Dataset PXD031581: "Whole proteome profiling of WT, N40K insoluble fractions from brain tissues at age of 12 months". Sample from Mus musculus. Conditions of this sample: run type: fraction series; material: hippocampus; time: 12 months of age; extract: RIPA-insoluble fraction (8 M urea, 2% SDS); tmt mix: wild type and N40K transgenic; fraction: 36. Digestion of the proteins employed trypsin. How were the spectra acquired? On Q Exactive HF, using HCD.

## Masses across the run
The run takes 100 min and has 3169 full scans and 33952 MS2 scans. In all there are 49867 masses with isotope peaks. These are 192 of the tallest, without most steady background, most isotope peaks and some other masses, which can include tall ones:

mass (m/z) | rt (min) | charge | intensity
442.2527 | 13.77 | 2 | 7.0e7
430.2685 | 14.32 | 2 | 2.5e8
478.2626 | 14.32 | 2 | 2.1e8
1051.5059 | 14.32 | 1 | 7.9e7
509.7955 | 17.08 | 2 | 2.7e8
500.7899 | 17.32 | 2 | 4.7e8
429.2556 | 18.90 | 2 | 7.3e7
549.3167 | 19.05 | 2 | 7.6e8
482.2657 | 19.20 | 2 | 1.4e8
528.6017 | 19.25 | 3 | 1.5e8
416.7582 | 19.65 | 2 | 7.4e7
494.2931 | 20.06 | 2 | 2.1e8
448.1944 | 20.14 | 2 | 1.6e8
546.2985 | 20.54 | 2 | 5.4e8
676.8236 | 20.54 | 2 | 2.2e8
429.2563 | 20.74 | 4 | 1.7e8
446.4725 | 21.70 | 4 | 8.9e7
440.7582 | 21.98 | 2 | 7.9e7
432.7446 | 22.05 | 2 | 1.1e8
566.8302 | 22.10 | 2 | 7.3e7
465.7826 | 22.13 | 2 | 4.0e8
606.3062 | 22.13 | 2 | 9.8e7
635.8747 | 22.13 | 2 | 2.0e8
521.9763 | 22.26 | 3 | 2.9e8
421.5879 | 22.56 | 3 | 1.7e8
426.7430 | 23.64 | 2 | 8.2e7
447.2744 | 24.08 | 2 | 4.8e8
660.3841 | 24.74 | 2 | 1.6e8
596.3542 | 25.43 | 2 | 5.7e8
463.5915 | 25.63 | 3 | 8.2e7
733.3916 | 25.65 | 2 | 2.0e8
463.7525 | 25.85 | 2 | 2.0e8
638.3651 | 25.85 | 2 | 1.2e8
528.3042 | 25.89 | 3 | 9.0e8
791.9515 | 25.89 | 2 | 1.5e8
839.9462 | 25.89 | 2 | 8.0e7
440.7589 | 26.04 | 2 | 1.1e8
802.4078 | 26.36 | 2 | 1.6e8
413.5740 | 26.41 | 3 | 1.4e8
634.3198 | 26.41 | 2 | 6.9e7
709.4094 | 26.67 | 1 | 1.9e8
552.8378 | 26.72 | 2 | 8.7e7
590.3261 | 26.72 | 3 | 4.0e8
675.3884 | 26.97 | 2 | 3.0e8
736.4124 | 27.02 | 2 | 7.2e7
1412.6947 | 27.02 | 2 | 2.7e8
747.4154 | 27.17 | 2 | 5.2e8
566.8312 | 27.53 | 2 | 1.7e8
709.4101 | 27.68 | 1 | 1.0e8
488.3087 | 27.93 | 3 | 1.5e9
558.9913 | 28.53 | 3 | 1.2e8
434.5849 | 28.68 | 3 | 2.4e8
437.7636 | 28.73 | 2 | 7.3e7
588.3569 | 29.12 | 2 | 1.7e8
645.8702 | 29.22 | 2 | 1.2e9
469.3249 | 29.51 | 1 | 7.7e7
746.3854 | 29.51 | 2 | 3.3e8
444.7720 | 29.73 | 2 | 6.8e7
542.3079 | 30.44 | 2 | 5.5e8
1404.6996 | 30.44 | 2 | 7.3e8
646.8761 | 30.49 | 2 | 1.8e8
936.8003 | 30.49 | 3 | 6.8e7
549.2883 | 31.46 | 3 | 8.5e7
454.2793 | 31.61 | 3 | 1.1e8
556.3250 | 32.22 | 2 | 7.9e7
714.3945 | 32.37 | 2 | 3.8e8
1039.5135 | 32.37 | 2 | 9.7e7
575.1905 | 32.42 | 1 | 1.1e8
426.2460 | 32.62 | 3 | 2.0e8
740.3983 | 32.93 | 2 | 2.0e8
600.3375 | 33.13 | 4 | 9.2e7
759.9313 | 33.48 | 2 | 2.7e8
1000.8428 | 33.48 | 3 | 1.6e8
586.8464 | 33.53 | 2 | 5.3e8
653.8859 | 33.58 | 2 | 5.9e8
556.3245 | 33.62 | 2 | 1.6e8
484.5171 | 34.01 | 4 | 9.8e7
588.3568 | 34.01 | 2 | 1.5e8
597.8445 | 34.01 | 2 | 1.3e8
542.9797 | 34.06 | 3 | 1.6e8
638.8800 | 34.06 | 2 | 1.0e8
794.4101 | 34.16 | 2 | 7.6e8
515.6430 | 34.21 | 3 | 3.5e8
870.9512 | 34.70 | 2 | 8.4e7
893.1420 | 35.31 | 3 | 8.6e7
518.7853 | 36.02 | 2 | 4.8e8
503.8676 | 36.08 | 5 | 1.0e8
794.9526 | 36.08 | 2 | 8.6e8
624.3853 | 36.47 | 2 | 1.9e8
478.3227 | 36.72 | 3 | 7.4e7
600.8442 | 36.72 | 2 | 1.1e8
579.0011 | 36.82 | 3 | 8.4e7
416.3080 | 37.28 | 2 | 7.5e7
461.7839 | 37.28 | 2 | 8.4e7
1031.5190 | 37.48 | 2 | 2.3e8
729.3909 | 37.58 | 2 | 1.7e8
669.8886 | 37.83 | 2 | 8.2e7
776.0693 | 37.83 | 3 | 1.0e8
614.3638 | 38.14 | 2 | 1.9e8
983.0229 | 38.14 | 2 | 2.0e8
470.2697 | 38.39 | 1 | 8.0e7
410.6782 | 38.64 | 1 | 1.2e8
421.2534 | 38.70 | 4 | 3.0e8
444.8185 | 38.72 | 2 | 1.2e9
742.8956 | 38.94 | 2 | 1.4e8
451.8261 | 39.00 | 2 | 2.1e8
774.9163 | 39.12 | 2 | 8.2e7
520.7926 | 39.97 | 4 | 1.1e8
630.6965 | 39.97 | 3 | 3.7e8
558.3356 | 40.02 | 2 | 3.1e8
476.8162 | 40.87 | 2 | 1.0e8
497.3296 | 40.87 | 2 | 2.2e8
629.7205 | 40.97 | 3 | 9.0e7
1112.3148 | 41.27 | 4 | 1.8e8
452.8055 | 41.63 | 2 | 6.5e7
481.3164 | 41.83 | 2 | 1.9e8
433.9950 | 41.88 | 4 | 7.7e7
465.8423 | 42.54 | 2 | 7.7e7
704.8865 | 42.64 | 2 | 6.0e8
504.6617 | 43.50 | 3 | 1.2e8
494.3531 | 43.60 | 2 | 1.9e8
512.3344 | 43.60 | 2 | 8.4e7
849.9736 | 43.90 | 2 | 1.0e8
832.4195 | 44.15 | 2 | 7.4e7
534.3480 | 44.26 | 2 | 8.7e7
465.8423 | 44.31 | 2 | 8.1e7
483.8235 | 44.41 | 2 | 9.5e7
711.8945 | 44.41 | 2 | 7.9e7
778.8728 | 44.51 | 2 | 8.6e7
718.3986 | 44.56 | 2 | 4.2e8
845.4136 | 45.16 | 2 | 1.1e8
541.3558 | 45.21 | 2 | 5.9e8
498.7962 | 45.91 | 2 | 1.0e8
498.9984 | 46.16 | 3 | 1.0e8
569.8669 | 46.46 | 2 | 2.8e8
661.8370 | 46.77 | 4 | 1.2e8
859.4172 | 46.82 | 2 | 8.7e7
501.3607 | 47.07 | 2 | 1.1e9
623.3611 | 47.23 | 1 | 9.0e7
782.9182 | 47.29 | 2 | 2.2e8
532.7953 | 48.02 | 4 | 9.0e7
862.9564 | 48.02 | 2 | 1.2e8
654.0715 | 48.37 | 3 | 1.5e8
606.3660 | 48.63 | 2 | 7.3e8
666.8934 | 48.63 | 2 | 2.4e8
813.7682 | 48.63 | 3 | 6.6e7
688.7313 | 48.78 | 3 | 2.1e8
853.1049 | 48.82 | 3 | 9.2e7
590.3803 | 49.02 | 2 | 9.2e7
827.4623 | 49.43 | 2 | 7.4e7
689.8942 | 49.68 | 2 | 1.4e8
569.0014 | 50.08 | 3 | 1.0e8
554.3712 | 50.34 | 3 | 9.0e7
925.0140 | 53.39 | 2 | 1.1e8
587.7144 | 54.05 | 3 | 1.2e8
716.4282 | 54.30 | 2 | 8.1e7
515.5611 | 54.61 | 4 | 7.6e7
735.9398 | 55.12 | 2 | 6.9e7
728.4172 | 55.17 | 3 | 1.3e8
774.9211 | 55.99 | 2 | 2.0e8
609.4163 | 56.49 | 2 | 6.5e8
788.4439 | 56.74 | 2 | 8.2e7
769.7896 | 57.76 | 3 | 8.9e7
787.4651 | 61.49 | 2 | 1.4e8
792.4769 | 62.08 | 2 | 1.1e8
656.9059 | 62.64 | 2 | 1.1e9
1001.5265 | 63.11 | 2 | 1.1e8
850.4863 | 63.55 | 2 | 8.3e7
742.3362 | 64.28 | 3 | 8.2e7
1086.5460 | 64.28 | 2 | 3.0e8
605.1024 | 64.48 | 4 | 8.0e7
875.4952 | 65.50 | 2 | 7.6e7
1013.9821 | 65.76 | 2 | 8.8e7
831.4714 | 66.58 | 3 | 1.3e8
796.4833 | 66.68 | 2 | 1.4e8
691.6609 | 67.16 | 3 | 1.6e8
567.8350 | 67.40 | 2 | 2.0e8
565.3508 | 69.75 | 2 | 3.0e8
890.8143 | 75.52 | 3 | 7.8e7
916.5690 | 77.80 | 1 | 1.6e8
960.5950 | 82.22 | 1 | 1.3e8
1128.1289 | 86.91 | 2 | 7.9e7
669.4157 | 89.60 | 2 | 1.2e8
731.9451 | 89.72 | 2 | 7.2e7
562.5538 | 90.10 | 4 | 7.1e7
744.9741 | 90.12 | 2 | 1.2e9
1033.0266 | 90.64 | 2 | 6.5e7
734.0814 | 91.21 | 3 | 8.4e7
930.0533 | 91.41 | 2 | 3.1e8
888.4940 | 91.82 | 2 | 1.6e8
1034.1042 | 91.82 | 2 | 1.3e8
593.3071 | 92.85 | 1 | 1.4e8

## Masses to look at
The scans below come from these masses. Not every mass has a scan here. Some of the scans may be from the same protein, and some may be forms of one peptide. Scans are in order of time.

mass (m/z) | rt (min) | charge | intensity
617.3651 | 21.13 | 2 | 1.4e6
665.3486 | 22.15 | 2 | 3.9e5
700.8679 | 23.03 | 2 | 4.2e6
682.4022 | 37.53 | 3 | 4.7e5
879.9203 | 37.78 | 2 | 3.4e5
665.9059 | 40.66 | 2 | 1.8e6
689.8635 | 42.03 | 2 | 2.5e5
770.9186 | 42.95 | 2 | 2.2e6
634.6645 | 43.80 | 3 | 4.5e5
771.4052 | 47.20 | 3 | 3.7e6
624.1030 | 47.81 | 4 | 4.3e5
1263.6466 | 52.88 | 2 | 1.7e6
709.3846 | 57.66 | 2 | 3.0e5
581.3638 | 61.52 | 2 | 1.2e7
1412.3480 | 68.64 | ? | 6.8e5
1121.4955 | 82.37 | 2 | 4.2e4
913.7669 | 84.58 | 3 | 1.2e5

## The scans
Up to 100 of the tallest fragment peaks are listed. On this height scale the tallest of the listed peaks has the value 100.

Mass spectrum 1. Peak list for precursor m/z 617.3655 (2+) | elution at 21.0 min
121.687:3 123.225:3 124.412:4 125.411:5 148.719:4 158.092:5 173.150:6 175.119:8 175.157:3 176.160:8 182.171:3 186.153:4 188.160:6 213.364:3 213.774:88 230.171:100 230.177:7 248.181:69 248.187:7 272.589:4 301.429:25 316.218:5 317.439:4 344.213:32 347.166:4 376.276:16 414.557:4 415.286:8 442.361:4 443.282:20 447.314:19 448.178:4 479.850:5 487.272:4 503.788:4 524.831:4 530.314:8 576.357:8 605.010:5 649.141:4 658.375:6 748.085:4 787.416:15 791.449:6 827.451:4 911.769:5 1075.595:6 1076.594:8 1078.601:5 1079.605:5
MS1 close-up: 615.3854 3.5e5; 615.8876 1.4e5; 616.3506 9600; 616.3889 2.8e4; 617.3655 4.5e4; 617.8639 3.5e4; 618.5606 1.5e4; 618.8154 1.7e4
Candidates, best first:
* [+229.1629]-NVSQEAK[+229.1629]: 0.99
Protein: Ribosomal protein S6 kinase alpha-5 (Rps6ka5, Q8C050)
Fragment assignments:
intact tag	230.171
a1	316.218
b1	344.213
y1	376.276
a2	415.286
b2	443.282
y2	447.314
b3	530.314
y3	576.357
b4	658.375
b5	787.416
y5	791.449

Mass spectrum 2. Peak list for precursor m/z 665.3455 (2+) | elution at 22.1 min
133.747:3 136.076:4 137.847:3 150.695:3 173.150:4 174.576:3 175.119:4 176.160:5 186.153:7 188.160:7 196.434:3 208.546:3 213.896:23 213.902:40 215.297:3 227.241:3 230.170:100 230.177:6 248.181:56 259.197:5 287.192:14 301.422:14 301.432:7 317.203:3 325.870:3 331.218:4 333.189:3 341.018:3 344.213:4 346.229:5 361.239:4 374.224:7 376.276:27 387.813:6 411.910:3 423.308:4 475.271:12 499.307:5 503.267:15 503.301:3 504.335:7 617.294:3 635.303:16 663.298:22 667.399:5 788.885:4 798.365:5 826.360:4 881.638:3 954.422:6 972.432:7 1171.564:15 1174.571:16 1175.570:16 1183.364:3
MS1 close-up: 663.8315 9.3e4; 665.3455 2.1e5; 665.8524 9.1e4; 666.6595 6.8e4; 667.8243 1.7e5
Candidates, best first:
* [+229.1629]-GSEC[+57.0215]YQK[+229.1629]: 0.99
Protein: Cell division cycle protein 27 homolog (Cdc27, A2A6Q5)
Fragment assignments:
imm. Y	136.076
intact tag	230.170
a1	259.197
b1	287.192
a2	346.229
b2	374.224
y1	376.276
a3	475.271
b3	503.267
y2	504.335
a4	635.303
b4	663.298
y3	667.399
a5	798.365
b5	826.360
b6	954.422

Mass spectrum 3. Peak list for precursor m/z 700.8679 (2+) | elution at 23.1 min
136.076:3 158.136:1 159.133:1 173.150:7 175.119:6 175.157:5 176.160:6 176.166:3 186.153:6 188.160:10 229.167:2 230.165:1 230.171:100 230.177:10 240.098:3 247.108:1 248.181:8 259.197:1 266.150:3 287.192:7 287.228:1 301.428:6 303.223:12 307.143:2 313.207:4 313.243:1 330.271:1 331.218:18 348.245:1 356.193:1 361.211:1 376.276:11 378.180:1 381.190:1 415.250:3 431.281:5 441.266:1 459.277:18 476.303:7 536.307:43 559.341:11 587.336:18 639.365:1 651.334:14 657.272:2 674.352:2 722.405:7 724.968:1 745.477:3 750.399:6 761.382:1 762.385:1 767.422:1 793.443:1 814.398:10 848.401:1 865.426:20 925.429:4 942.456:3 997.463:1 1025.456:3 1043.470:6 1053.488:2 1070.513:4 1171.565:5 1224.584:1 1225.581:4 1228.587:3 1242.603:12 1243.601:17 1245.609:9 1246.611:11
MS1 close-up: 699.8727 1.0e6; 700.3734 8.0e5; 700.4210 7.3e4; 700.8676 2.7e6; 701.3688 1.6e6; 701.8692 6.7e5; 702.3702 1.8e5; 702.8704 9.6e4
Candidates, best first:
* [+229.1629]-TQQYDC[+57.0215]K[+229.1629]: 0.99
Protein: Breakpoint cluster region protein (Bcr, Q6PAJ1)
Fragment assignments:
imm. Y	136.076
intact tag	230.171
a1	303.223
b1	331.218
y1	376.276
a2	431.281
b2-H2O	441.266
b2	459.277
y2	536.307
a3	559.341
b3	587.336
y3	651.334
a4	722.405
b4	750.399
y4	814.398
b5-NH3	848.401
b5	865.426
y5-NH3	925.429
y5	942.456
a6	997.463
b6	1025.456
y6-NH3	1053.488
y6	1070.513

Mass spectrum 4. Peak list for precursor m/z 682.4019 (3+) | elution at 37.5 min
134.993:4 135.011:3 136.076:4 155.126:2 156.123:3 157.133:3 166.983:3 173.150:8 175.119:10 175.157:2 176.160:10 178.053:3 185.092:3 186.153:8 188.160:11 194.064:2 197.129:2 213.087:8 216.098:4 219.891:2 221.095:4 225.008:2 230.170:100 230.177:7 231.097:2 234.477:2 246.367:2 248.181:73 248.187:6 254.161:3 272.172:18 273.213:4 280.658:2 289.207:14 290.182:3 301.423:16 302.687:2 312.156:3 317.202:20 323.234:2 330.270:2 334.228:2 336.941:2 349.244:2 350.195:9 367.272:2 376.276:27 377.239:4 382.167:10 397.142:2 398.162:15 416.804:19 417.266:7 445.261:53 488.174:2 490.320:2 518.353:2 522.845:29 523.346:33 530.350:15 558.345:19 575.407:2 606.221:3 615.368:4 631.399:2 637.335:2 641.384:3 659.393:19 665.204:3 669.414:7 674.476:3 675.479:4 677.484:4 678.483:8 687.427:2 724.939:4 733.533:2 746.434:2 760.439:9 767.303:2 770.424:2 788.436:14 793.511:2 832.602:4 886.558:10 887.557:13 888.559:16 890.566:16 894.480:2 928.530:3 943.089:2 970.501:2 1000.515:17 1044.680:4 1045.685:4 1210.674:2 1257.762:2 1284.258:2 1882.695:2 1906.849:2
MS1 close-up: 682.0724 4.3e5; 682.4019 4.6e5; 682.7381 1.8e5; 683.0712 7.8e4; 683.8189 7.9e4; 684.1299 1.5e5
Candidates, best first: no peptide assigned

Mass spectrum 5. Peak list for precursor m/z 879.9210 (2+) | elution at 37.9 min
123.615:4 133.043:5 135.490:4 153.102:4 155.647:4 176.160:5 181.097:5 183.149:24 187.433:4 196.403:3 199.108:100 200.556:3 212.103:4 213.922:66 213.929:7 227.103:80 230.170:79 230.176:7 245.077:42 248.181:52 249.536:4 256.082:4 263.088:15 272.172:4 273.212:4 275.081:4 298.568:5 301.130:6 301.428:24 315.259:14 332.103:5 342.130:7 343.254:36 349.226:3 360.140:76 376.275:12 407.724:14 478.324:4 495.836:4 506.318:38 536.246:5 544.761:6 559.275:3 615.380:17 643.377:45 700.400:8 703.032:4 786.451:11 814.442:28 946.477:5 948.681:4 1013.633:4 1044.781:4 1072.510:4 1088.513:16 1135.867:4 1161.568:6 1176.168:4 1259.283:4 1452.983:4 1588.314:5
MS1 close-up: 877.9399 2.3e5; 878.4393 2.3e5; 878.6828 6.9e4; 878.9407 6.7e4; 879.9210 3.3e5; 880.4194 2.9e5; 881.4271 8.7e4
Candidates, best first:
* [+229.1629]-IYHGNC[+57.0215]NTPIPED: 0.99
Protein: Xyloside xylosyltransferase 1 (Xxylt1, Q3U4G3)
Fragment assignments:
imm. C(cam)	133.043
intact tag	230.170
y2-H2O	245.077
y2	263.088
a1	315.259
int. GNC[+57.0215]	332.103
y3-H2O	342.130
b1	343.254
y3	360.140
a2	478.324
b2	506.318
b7-NH3++	536.246
b7++	544.761
a3	615.380
b3	643.377
b4	700.400
a5	786.451
b5	814.442
b7	1088.513

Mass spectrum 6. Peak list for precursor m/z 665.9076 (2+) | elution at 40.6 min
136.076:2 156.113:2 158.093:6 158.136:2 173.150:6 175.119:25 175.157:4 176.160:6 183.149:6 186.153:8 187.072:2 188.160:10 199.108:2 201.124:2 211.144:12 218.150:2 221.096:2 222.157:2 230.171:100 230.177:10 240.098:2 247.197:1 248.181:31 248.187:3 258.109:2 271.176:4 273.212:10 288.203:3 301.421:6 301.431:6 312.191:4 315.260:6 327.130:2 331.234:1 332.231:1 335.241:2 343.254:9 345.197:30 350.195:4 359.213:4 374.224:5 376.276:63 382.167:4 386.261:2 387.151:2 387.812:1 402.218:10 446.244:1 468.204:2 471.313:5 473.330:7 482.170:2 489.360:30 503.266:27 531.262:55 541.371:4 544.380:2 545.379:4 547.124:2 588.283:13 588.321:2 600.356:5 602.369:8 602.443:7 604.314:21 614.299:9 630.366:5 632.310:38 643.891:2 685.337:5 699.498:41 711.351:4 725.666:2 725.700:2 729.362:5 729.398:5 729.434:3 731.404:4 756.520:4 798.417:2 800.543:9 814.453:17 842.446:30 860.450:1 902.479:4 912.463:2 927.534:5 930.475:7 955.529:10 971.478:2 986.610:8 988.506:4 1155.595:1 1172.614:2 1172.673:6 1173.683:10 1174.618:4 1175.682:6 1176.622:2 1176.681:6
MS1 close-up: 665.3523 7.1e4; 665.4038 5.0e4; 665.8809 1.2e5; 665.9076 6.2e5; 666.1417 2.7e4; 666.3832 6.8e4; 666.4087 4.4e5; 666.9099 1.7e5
Candidates, best first:
* [+229.1629]-DGETPLIK[+229.1629]: 0.90
Protein: Kinase D-interacting substrate of 220 kDa (Kidins220, E9Q9B7)
Fragment assignments:
int. PL-CO	183.149
int. GE	187.072
int. TP	199.108
int. PL	211.144
intact tag	230.171
int. TPL	312.191
b1	345.197
a2	374.224
y1	376.276
b2	402.218
y2	489.360
a3	503.266
b3	531.262
y3	602.443
a4	604.314
b4-H2O	614.299
b4	632.310
y4	699.498
b5-H2O	711.351
b5	729.362
y5	800.543
a6	814.453
b6	842.446
a7	927.534
b7	955.529
y7	986.610

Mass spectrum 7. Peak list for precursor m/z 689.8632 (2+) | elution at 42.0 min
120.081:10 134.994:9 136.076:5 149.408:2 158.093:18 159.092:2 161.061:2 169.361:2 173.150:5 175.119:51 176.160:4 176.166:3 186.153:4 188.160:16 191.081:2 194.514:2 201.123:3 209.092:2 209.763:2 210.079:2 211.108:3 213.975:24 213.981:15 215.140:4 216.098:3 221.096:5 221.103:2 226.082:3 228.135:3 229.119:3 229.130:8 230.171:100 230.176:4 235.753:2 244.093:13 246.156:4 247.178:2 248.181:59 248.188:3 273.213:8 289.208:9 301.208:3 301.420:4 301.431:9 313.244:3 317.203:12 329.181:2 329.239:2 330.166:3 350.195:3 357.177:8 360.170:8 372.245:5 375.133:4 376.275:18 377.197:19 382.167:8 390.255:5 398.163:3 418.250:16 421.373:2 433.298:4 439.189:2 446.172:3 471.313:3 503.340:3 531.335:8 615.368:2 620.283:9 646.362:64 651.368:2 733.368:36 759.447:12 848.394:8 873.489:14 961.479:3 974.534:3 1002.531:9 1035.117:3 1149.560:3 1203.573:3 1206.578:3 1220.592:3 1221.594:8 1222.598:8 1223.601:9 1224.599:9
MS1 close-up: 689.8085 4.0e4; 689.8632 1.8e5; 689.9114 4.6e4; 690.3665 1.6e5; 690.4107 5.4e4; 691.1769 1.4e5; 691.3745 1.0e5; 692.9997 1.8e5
Candidates, best first:
* [+229.1629]-STLDINEMAR: 0.99
Protein: Cytospin-A (Specc1l, Q2KN98)
Fragment assignments:
y1-NH3	158.093
y1	175.119
y2-NH3	229.130
intact tag	230.171
y2	246.156
a1	289.208
b1	317.203
int. TLD	330.166
int. INE	357.177
y3-NH3	360.170
int. NEM	375.133
y3	377.197
a2	390.255
b2	418.250
int. NEMA	446.172
a3	503.340
b3	531.335
y5	620.283
b4	646.362
y6	733.368
b5	759.447
y7	848.394
b6	873.489
y8	961.479
a7	974.534
b7	1002.531

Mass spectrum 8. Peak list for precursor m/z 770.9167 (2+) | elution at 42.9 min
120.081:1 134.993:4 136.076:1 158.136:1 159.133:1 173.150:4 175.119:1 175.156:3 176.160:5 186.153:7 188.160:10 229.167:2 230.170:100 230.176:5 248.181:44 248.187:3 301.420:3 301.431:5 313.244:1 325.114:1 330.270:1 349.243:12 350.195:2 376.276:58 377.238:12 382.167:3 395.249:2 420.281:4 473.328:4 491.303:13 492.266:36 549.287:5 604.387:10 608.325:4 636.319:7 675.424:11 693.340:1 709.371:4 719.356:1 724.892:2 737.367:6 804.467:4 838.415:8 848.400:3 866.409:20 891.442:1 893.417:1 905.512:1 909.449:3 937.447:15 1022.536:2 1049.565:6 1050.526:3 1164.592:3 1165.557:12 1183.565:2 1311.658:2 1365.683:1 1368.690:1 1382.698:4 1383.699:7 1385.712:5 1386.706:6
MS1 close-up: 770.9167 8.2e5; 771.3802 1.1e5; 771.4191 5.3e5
Candidates, best first:
* [+229.1629]-FN[+0.9840]GSTEALDK[+229.1629]: 0.99
Protein: Neurabin-2 (Ppp1r9b, Q6R891)
Fragment assignments:
imm. F	120.081
intact tag	230.170
a1	349.243
y1	376.276
b1	377.238
y2	491.303
b2	492.266
b3	549.287
y3	604.387
a4	608.325
b4	636.319
y4	675.424
a5	709.371
b5-H2O	719.356
b5	737.367
y5	804.467
a6	838.415
b6-H2O	848.400
b6	866.409
y6	905.512
a7	909.449
b7	937.447
a8	1022.536
y8	1049.565
b8	1050.526
y9	1164.592
b9	1165.557

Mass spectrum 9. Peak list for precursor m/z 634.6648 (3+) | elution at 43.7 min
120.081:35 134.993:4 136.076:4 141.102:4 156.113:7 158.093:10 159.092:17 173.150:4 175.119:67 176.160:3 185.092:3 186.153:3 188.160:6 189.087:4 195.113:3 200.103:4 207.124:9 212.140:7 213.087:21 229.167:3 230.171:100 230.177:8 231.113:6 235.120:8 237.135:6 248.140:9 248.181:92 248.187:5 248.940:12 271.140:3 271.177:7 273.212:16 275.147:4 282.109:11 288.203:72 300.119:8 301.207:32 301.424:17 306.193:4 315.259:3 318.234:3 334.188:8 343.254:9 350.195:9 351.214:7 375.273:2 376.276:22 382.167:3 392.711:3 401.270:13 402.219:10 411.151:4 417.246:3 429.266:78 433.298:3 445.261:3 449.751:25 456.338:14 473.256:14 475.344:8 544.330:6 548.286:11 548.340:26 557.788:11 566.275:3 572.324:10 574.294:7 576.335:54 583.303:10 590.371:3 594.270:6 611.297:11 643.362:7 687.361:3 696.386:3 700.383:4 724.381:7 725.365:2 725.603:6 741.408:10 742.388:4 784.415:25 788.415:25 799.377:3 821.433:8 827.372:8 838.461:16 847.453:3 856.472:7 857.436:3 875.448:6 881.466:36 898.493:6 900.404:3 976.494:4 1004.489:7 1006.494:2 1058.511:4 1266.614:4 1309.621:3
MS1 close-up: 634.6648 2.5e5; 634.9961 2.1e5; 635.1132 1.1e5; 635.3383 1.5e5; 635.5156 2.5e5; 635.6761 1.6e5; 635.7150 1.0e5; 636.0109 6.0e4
Candidates, best first:
* [+229.1629]-AQFPDSEPPRMELR: 0.99
Protein: Breakpoint cluster region protein (Bcr, Q6PAJ1)
Fragment assignments:
imm. F	120.081
y1-NH3	158.093
y1	175.119
int. PD-CO	185.092
int. PP	195.113
int. PD	213.087
intact tag	230.171
y2-NH3	271.177
a1	273.212
int. PDS-H2O	282.109
y2	288.203
int. PDS	300.119
b1	301.207
int. PPR	351.214
y6-NH3++	392.711
a2	401.270
y3	417.246
b2	429.266
y7++	449.751
y4	548.286
a3	548.340
y9++	557.788
b3	576.335
int. PPRME	611.297
y5-NH3	687.361
int. PPRMEL	724.381
y6-NH3	784.415
b5	788.415
b12-NH3++	799.377
a6	847.453
b6-H2O	857.436
b6	875.448
y7-NH3	881.466
y7	898.493
a7	976.494
b7	1004.489
y11-NH3	1309.621

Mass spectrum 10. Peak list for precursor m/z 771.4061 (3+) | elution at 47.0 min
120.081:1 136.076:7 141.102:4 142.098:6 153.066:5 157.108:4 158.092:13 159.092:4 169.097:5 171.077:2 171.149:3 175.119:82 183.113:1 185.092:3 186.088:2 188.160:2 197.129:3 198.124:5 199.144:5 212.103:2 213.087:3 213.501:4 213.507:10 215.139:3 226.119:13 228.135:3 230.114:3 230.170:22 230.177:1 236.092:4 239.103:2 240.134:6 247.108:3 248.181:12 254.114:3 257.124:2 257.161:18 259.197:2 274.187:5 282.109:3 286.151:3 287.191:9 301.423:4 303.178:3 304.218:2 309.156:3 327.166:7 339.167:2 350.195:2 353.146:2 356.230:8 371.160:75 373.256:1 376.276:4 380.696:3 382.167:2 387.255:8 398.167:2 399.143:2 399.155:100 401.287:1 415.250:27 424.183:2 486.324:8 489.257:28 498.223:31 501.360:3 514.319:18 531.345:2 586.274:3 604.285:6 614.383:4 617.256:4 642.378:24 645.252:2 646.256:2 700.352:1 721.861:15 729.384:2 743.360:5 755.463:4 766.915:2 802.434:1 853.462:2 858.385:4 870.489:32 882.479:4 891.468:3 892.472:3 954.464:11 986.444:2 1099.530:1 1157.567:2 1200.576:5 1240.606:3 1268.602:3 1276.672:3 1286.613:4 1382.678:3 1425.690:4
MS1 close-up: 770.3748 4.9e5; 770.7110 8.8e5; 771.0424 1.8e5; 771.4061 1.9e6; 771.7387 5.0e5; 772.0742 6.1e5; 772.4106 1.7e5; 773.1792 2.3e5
Candidates, best first:
* [+229.1629]-GQVQLDPQTLQDRDWQR: 0.99
Protein: Breakpoint cluster region protein (Bcr, Q6PAJ1)
Fragment assignments:
y1-H2O	157.108
y1-NH3	158.092
imm. W	159.092
y1	175.119
intact tag	230.170
a1	259.197
y2-NH3	286.151
b1	287.191
y2	303.178
int. PQT-H2O	309.156
int. PQT	327.166
y5++	380.696
a2	387.255
b2	415.250
a3	486.324
y3	489.257
b3	514.319
y4-H2O	586.274
y4	604.285
a4	614.383
b4	642.378
y11++	721.861
y5-NH3	743.360
b5	755.463
b6-NH3	853.462
y6-NH3	858.385
b6	870.489
y7-NH3	986.444
y8-NH3	1099.530
y9-NH3	1200.576
y11-NH3	1425.690

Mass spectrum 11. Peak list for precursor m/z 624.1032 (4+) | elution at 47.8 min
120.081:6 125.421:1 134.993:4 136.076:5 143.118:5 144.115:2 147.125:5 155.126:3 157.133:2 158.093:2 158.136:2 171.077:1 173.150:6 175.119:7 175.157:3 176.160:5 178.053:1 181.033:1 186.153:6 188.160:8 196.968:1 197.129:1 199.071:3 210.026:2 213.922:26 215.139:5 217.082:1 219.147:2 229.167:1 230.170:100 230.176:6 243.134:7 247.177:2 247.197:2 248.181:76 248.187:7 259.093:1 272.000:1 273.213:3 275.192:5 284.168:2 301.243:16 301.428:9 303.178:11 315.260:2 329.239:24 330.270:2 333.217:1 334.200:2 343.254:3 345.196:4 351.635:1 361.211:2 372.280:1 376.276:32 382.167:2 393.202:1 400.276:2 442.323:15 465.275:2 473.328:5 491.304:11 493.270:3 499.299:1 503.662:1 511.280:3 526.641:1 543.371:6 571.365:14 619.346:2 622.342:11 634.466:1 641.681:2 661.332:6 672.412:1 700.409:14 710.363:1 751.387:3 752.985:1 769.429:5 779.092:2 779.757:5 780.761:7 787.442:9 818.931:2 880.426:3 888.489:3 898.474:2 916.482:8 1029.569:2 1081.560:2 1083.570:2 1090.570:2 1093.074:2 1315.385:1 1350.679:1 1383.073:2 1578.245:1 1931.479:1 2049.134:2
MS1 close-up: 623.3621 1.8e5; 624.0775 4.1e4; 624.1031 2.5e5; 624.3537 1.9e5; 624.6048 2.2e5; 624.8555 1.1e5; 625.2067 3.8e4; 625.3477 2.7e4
Candidates, best first:
* [+229.1629]-VLEESELARK[+229.1629]EEMDK[+229.1629]: 0.99
Protein: Neurabin-2 (Ppp1r9b, Q6R891)
Fragment assignments:
intact tag	230.170
a1	301.243
b1	329.239
y1	376.276
b2	442.323
y2	491.304
y9+++	526.641
a3	543.371
b3	571.365
y6++	619.346
y3	622.342
y12+++	641.681
a4	672.412
b4	700.409
y4	751.387
b5-H2O	769.429
b5	787.442
y5	880.426
y11-H2O++	888.489
b6-H2O	898.474
b6	916.482
b7	1029.569

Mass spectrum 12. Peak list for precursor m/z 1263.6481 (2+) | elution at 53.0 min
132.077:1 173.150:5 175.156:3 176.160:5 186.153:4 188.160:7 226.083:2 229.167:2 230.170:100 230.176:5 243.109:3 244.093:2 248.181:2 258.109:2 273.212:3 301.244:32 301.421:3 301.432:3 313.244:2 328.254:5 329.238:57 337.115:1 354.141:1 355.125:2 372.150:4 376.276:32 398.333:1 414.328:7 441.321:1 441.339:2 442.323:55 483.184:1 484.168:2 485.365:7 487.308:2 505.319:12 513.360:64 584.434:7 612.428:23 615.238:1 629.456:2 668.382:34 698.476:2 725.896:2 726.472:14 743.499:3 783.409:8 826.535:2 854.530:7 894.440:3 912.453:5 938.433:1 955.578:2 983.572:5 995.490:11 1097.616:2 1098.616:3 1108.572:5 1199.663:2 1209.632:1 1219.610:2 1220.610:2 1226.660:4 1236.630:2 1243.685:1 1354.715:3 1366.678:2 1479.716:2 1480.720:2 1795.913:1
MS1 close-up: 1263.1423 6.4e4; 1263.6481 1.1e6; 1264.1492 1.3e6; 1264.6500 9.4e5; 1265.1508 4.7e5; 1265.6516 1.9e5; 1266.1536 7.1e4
Candidates, best first:
* [+229.1629]-VLAVNQENEQLM[+15.9949]EDYEK[+229.1629]: 0.99
Protein: Alpha-actinin-1 (Actn1, Q7TPR4)
Fragment assignments:
int. EN-H2O	226.083
intact tag	230.170
int. NQ	243.109
int. EN	244.093
int. QE	258.109
a1	301.244
b1	329.238
int. NQE-H2O	354.141
int. NQE	372.150
y1	376.276
a2	414.328
b2	442.323
a3	485.365
y2-H2O	487.308
y2	505.319
b3	513.360
a4	584.434
b4	612.428
y3	668.382
a5	698.476
b5	726.472
y4	783.409
a6	826.535
b6	854.530
y5-H2O	894.440
y5	912.453
a7	955.578
b7	983.572
y6-CH4SO	995.490
b8	1097.616
b8 13C	1098.616
y7-CH4SO	1108.572
b9-NH3	1209.632
b9	1226.660
y8-CH4SO	1236.630
b10	1354.715
y10-CH4SO	1479.716
y10-CH4SO 13C	1480.720

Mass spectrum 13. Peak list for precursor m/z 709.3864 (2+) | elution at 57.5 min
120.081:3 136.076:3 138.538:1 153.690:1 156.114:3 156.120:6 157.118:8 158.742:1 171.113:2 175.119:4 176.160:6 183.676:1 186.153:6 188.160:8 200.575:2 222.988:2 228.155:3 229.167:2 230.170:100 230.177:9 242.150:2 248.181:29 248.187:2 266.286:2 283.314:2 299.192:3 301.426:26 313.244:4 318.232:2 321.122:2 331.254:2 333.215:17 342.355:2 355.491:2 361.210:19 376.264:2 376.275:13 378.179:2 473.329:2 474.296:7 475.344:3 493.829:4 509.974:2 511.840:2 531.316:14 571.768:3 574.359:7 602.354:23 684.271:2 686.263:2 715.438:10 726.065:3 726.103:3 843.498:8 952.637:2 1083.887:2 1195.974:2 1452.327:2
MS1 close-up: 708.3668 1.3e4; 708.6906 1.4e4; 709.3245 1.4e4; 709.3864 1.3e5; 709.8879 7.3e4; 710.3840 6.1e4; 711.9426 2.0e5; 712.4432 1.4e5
Candidates, best first: no reliable match

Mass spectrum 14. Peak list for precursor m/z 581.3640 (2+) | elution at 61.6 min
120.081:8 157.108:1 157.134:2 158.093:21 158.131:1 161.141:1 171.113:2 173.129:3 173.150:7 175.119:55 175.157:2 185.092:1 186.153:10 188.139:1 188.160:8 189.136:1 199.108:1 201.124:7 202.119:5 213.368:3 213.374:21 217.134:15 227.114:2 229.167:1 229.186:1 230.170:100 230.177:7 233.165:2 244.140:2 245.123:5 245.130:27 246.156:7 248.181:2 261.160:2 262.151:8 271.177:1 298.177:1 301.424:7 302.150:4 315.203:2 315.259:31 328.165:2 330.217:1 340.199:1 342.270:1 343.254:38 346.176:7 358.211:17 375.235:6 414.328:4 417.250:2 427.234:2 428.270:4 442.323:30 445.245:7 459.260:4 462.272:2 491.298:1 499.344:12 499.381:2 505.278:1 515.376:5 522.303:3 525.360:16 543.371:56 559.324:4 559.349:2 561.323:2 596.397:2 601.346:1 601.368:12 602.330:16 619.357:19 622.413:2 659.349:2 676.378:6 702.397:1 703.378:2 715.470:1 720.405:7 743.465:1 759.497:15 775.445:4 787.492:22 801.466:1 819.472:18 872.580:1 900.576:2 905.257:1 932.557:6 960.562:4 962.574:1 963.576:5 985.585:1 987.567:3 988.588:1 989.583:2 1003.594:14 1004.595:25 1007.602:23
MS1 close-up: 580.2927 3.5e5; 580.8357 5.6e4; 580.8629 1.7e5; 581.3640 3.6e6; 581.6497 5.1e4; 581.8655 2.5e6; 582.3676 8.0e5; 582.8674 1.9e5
Candidates, best first:
* [+229.1629]-IVTPFLSR: 0.99
Protein: Proline-rich protein 7 (Prr7, Q3V0I2)
Fragment assignments:
imm. F	120.081
y1-H2O	157.108
y1-NH3	158.093
int. TP-CO	171.113
int. VT-CO	173.129
y1	175.119
int. TP	199.108
int. VT	201.124
int. PF-CO	217.134
intact tag	230.170
int. FL-CO	233.165
y2-H2O	244.140
y2-NH3	245.123
int. PF	245.130
int. FL	261.160
y2	262.151
int. VTP	298.177
a1	315.259
int. TPF-H2O	328.165
b1	343.254
int. TPF	346.176
y3-NH3	358.211
y3	375.235
a2	414.328
b2	442.323
int. VTPF	445.245
int. TPFL	459.260
y4-NH3	505.278
a3	515.376
y4	522.303
b3-H2O	525.360
b3	543.371
y5-H2O	601.346
y5-NH3	602.330
y5	619.357
b4-H2O	622.413
y6-H2O	702.397
y6-NH3	703.378
y6	720.405
a5	759.497
b5	787.492
y7-H2O	801.466
y7	819.472
a6	872.580
b6	900.576

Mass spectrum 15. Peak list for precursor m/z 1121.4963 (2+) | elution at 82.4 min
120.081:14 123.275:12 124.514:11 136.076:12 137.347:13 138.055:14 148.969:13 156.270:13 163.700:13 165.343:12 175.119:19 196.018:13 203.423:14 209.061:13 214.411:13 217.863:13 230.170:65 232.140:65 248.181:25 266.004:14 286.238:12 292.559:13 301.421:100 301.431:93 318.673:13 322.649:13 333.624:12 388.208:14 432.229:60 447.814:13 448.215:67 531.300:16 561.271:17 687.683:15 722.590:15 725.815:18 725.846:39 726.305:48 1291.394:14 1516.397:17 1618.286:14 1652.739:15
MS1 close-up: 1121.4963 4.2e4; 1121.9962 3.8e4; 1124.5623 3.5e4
Candidates, best first:
* [+229.1629]-SDETGWTTFFDYDSEGR: 0.90
Protein: Teneurin-3 (Tenm3, Q9WTS6)
Fragment assignments:
imm. F	120.081
imm. Y	136.076
y1	175.119
intact tag	230.170
y2	232.140
b2	432.229
y4	448.215
b3	561.271
y6	726.305

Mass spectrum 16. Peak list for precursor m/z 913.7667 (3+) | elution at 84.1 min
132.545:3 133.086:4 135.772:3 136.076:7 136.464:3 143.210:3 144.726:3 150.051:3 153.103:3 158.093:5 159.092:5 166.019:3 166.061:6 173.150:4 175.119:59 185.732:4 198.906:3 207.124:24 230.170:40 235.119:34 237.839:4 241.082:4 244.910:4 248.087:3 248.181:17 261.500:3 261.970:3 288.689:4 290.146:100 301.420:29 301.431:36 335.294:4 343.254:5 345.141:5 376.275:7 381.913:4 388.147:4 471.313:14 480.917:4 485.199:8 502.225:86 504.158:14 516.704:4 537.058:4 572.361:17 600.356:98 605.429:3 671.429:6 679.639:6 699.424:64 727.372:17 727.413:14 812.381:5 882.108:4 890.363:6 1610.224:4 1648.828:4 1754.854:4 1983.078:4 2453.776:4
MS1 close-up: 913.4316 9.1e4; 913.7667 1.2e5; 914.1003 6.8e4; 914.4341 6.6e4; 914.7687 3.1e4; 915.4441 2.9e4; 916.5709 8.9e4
Candidates, best first: unknown

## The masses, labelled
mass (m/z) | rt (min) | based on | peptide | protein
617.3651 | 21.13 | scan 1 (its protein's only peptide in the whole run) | [+229.1629]-NVSQEAK[+229.1629] | Rps6ka5 (rests on one peptide)
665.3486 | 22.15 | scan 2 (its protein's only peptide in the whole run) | [+229.1629]-GSEC[+57.0215]YQK[+229.1629] | Cdc27 (rests on one peptide)
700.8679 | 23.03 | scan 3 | [+229.1629]-TQQYDC[+57.0215]K[+229.1629] | Bcr
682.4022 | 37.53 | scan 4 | unlabelled | -
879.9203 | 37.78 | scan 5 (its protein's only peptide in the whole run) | [+229.1629]-IYHGNC[+57.0215]NTPIPED | Xxylt1 (rests on one peptide)
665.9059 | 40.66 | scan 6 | [+229.1629]-DGETPLIK[+229.1629] | Kidins220
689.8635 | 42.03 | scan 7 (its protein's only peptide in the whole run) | [+229.1629]-STLDINEMAR | Specc1l (rests on one peptide)
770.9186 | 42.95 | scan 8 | [+229.1629]-FN[+0.9840]GSTEALDK[+229.1629] | Ppp1r9b
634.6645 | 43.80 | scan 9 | [+229.1629]-AQFPDSEPPRMELR | Bcr
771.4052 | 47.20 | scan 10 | [+229.1629]-GQVQLDPQTLQDRDWQR | Bcr
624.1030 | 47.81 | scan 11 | [+229.1629]-VLEESELARK[+229.1629]EEMDK[+229.1629] | Ppp1r9b
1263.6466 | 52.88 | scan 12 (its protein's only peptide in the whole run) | [+229.1629]-VLAVNQENEQLM[+15.9949]EDYEK[+229.1629] | Actn1 (rests on one peptide)
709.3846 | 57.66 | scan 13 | unlabelled | -
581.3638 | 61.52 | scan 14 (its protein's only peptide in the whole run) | [+229.1629]-IVTPFLSR | Prr7 (rests on one peptide)
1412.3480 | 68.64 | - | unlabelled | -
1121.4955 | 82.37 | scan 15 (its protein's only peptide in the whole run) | [+229.1629]-SDETGWTTFFDYDSEGR | Tenm3 (rests on one peptide)
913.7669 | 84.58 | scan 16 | unlabelled | -

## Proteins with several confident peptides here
- Scans 3, 9 and 10: 3 peptides of Breakpoint cluster region protein (Bcr, Q6PAJ1). These scans cover residues 13-26, 747-753 and 1000-1016 of its 1270 residues.
- Scans 8 and 11: 2 peptides of Neurabin-2 (Ppp1r9b, Q6R891). These scans cover residues 189-198 and 782-796 of its 817 residues.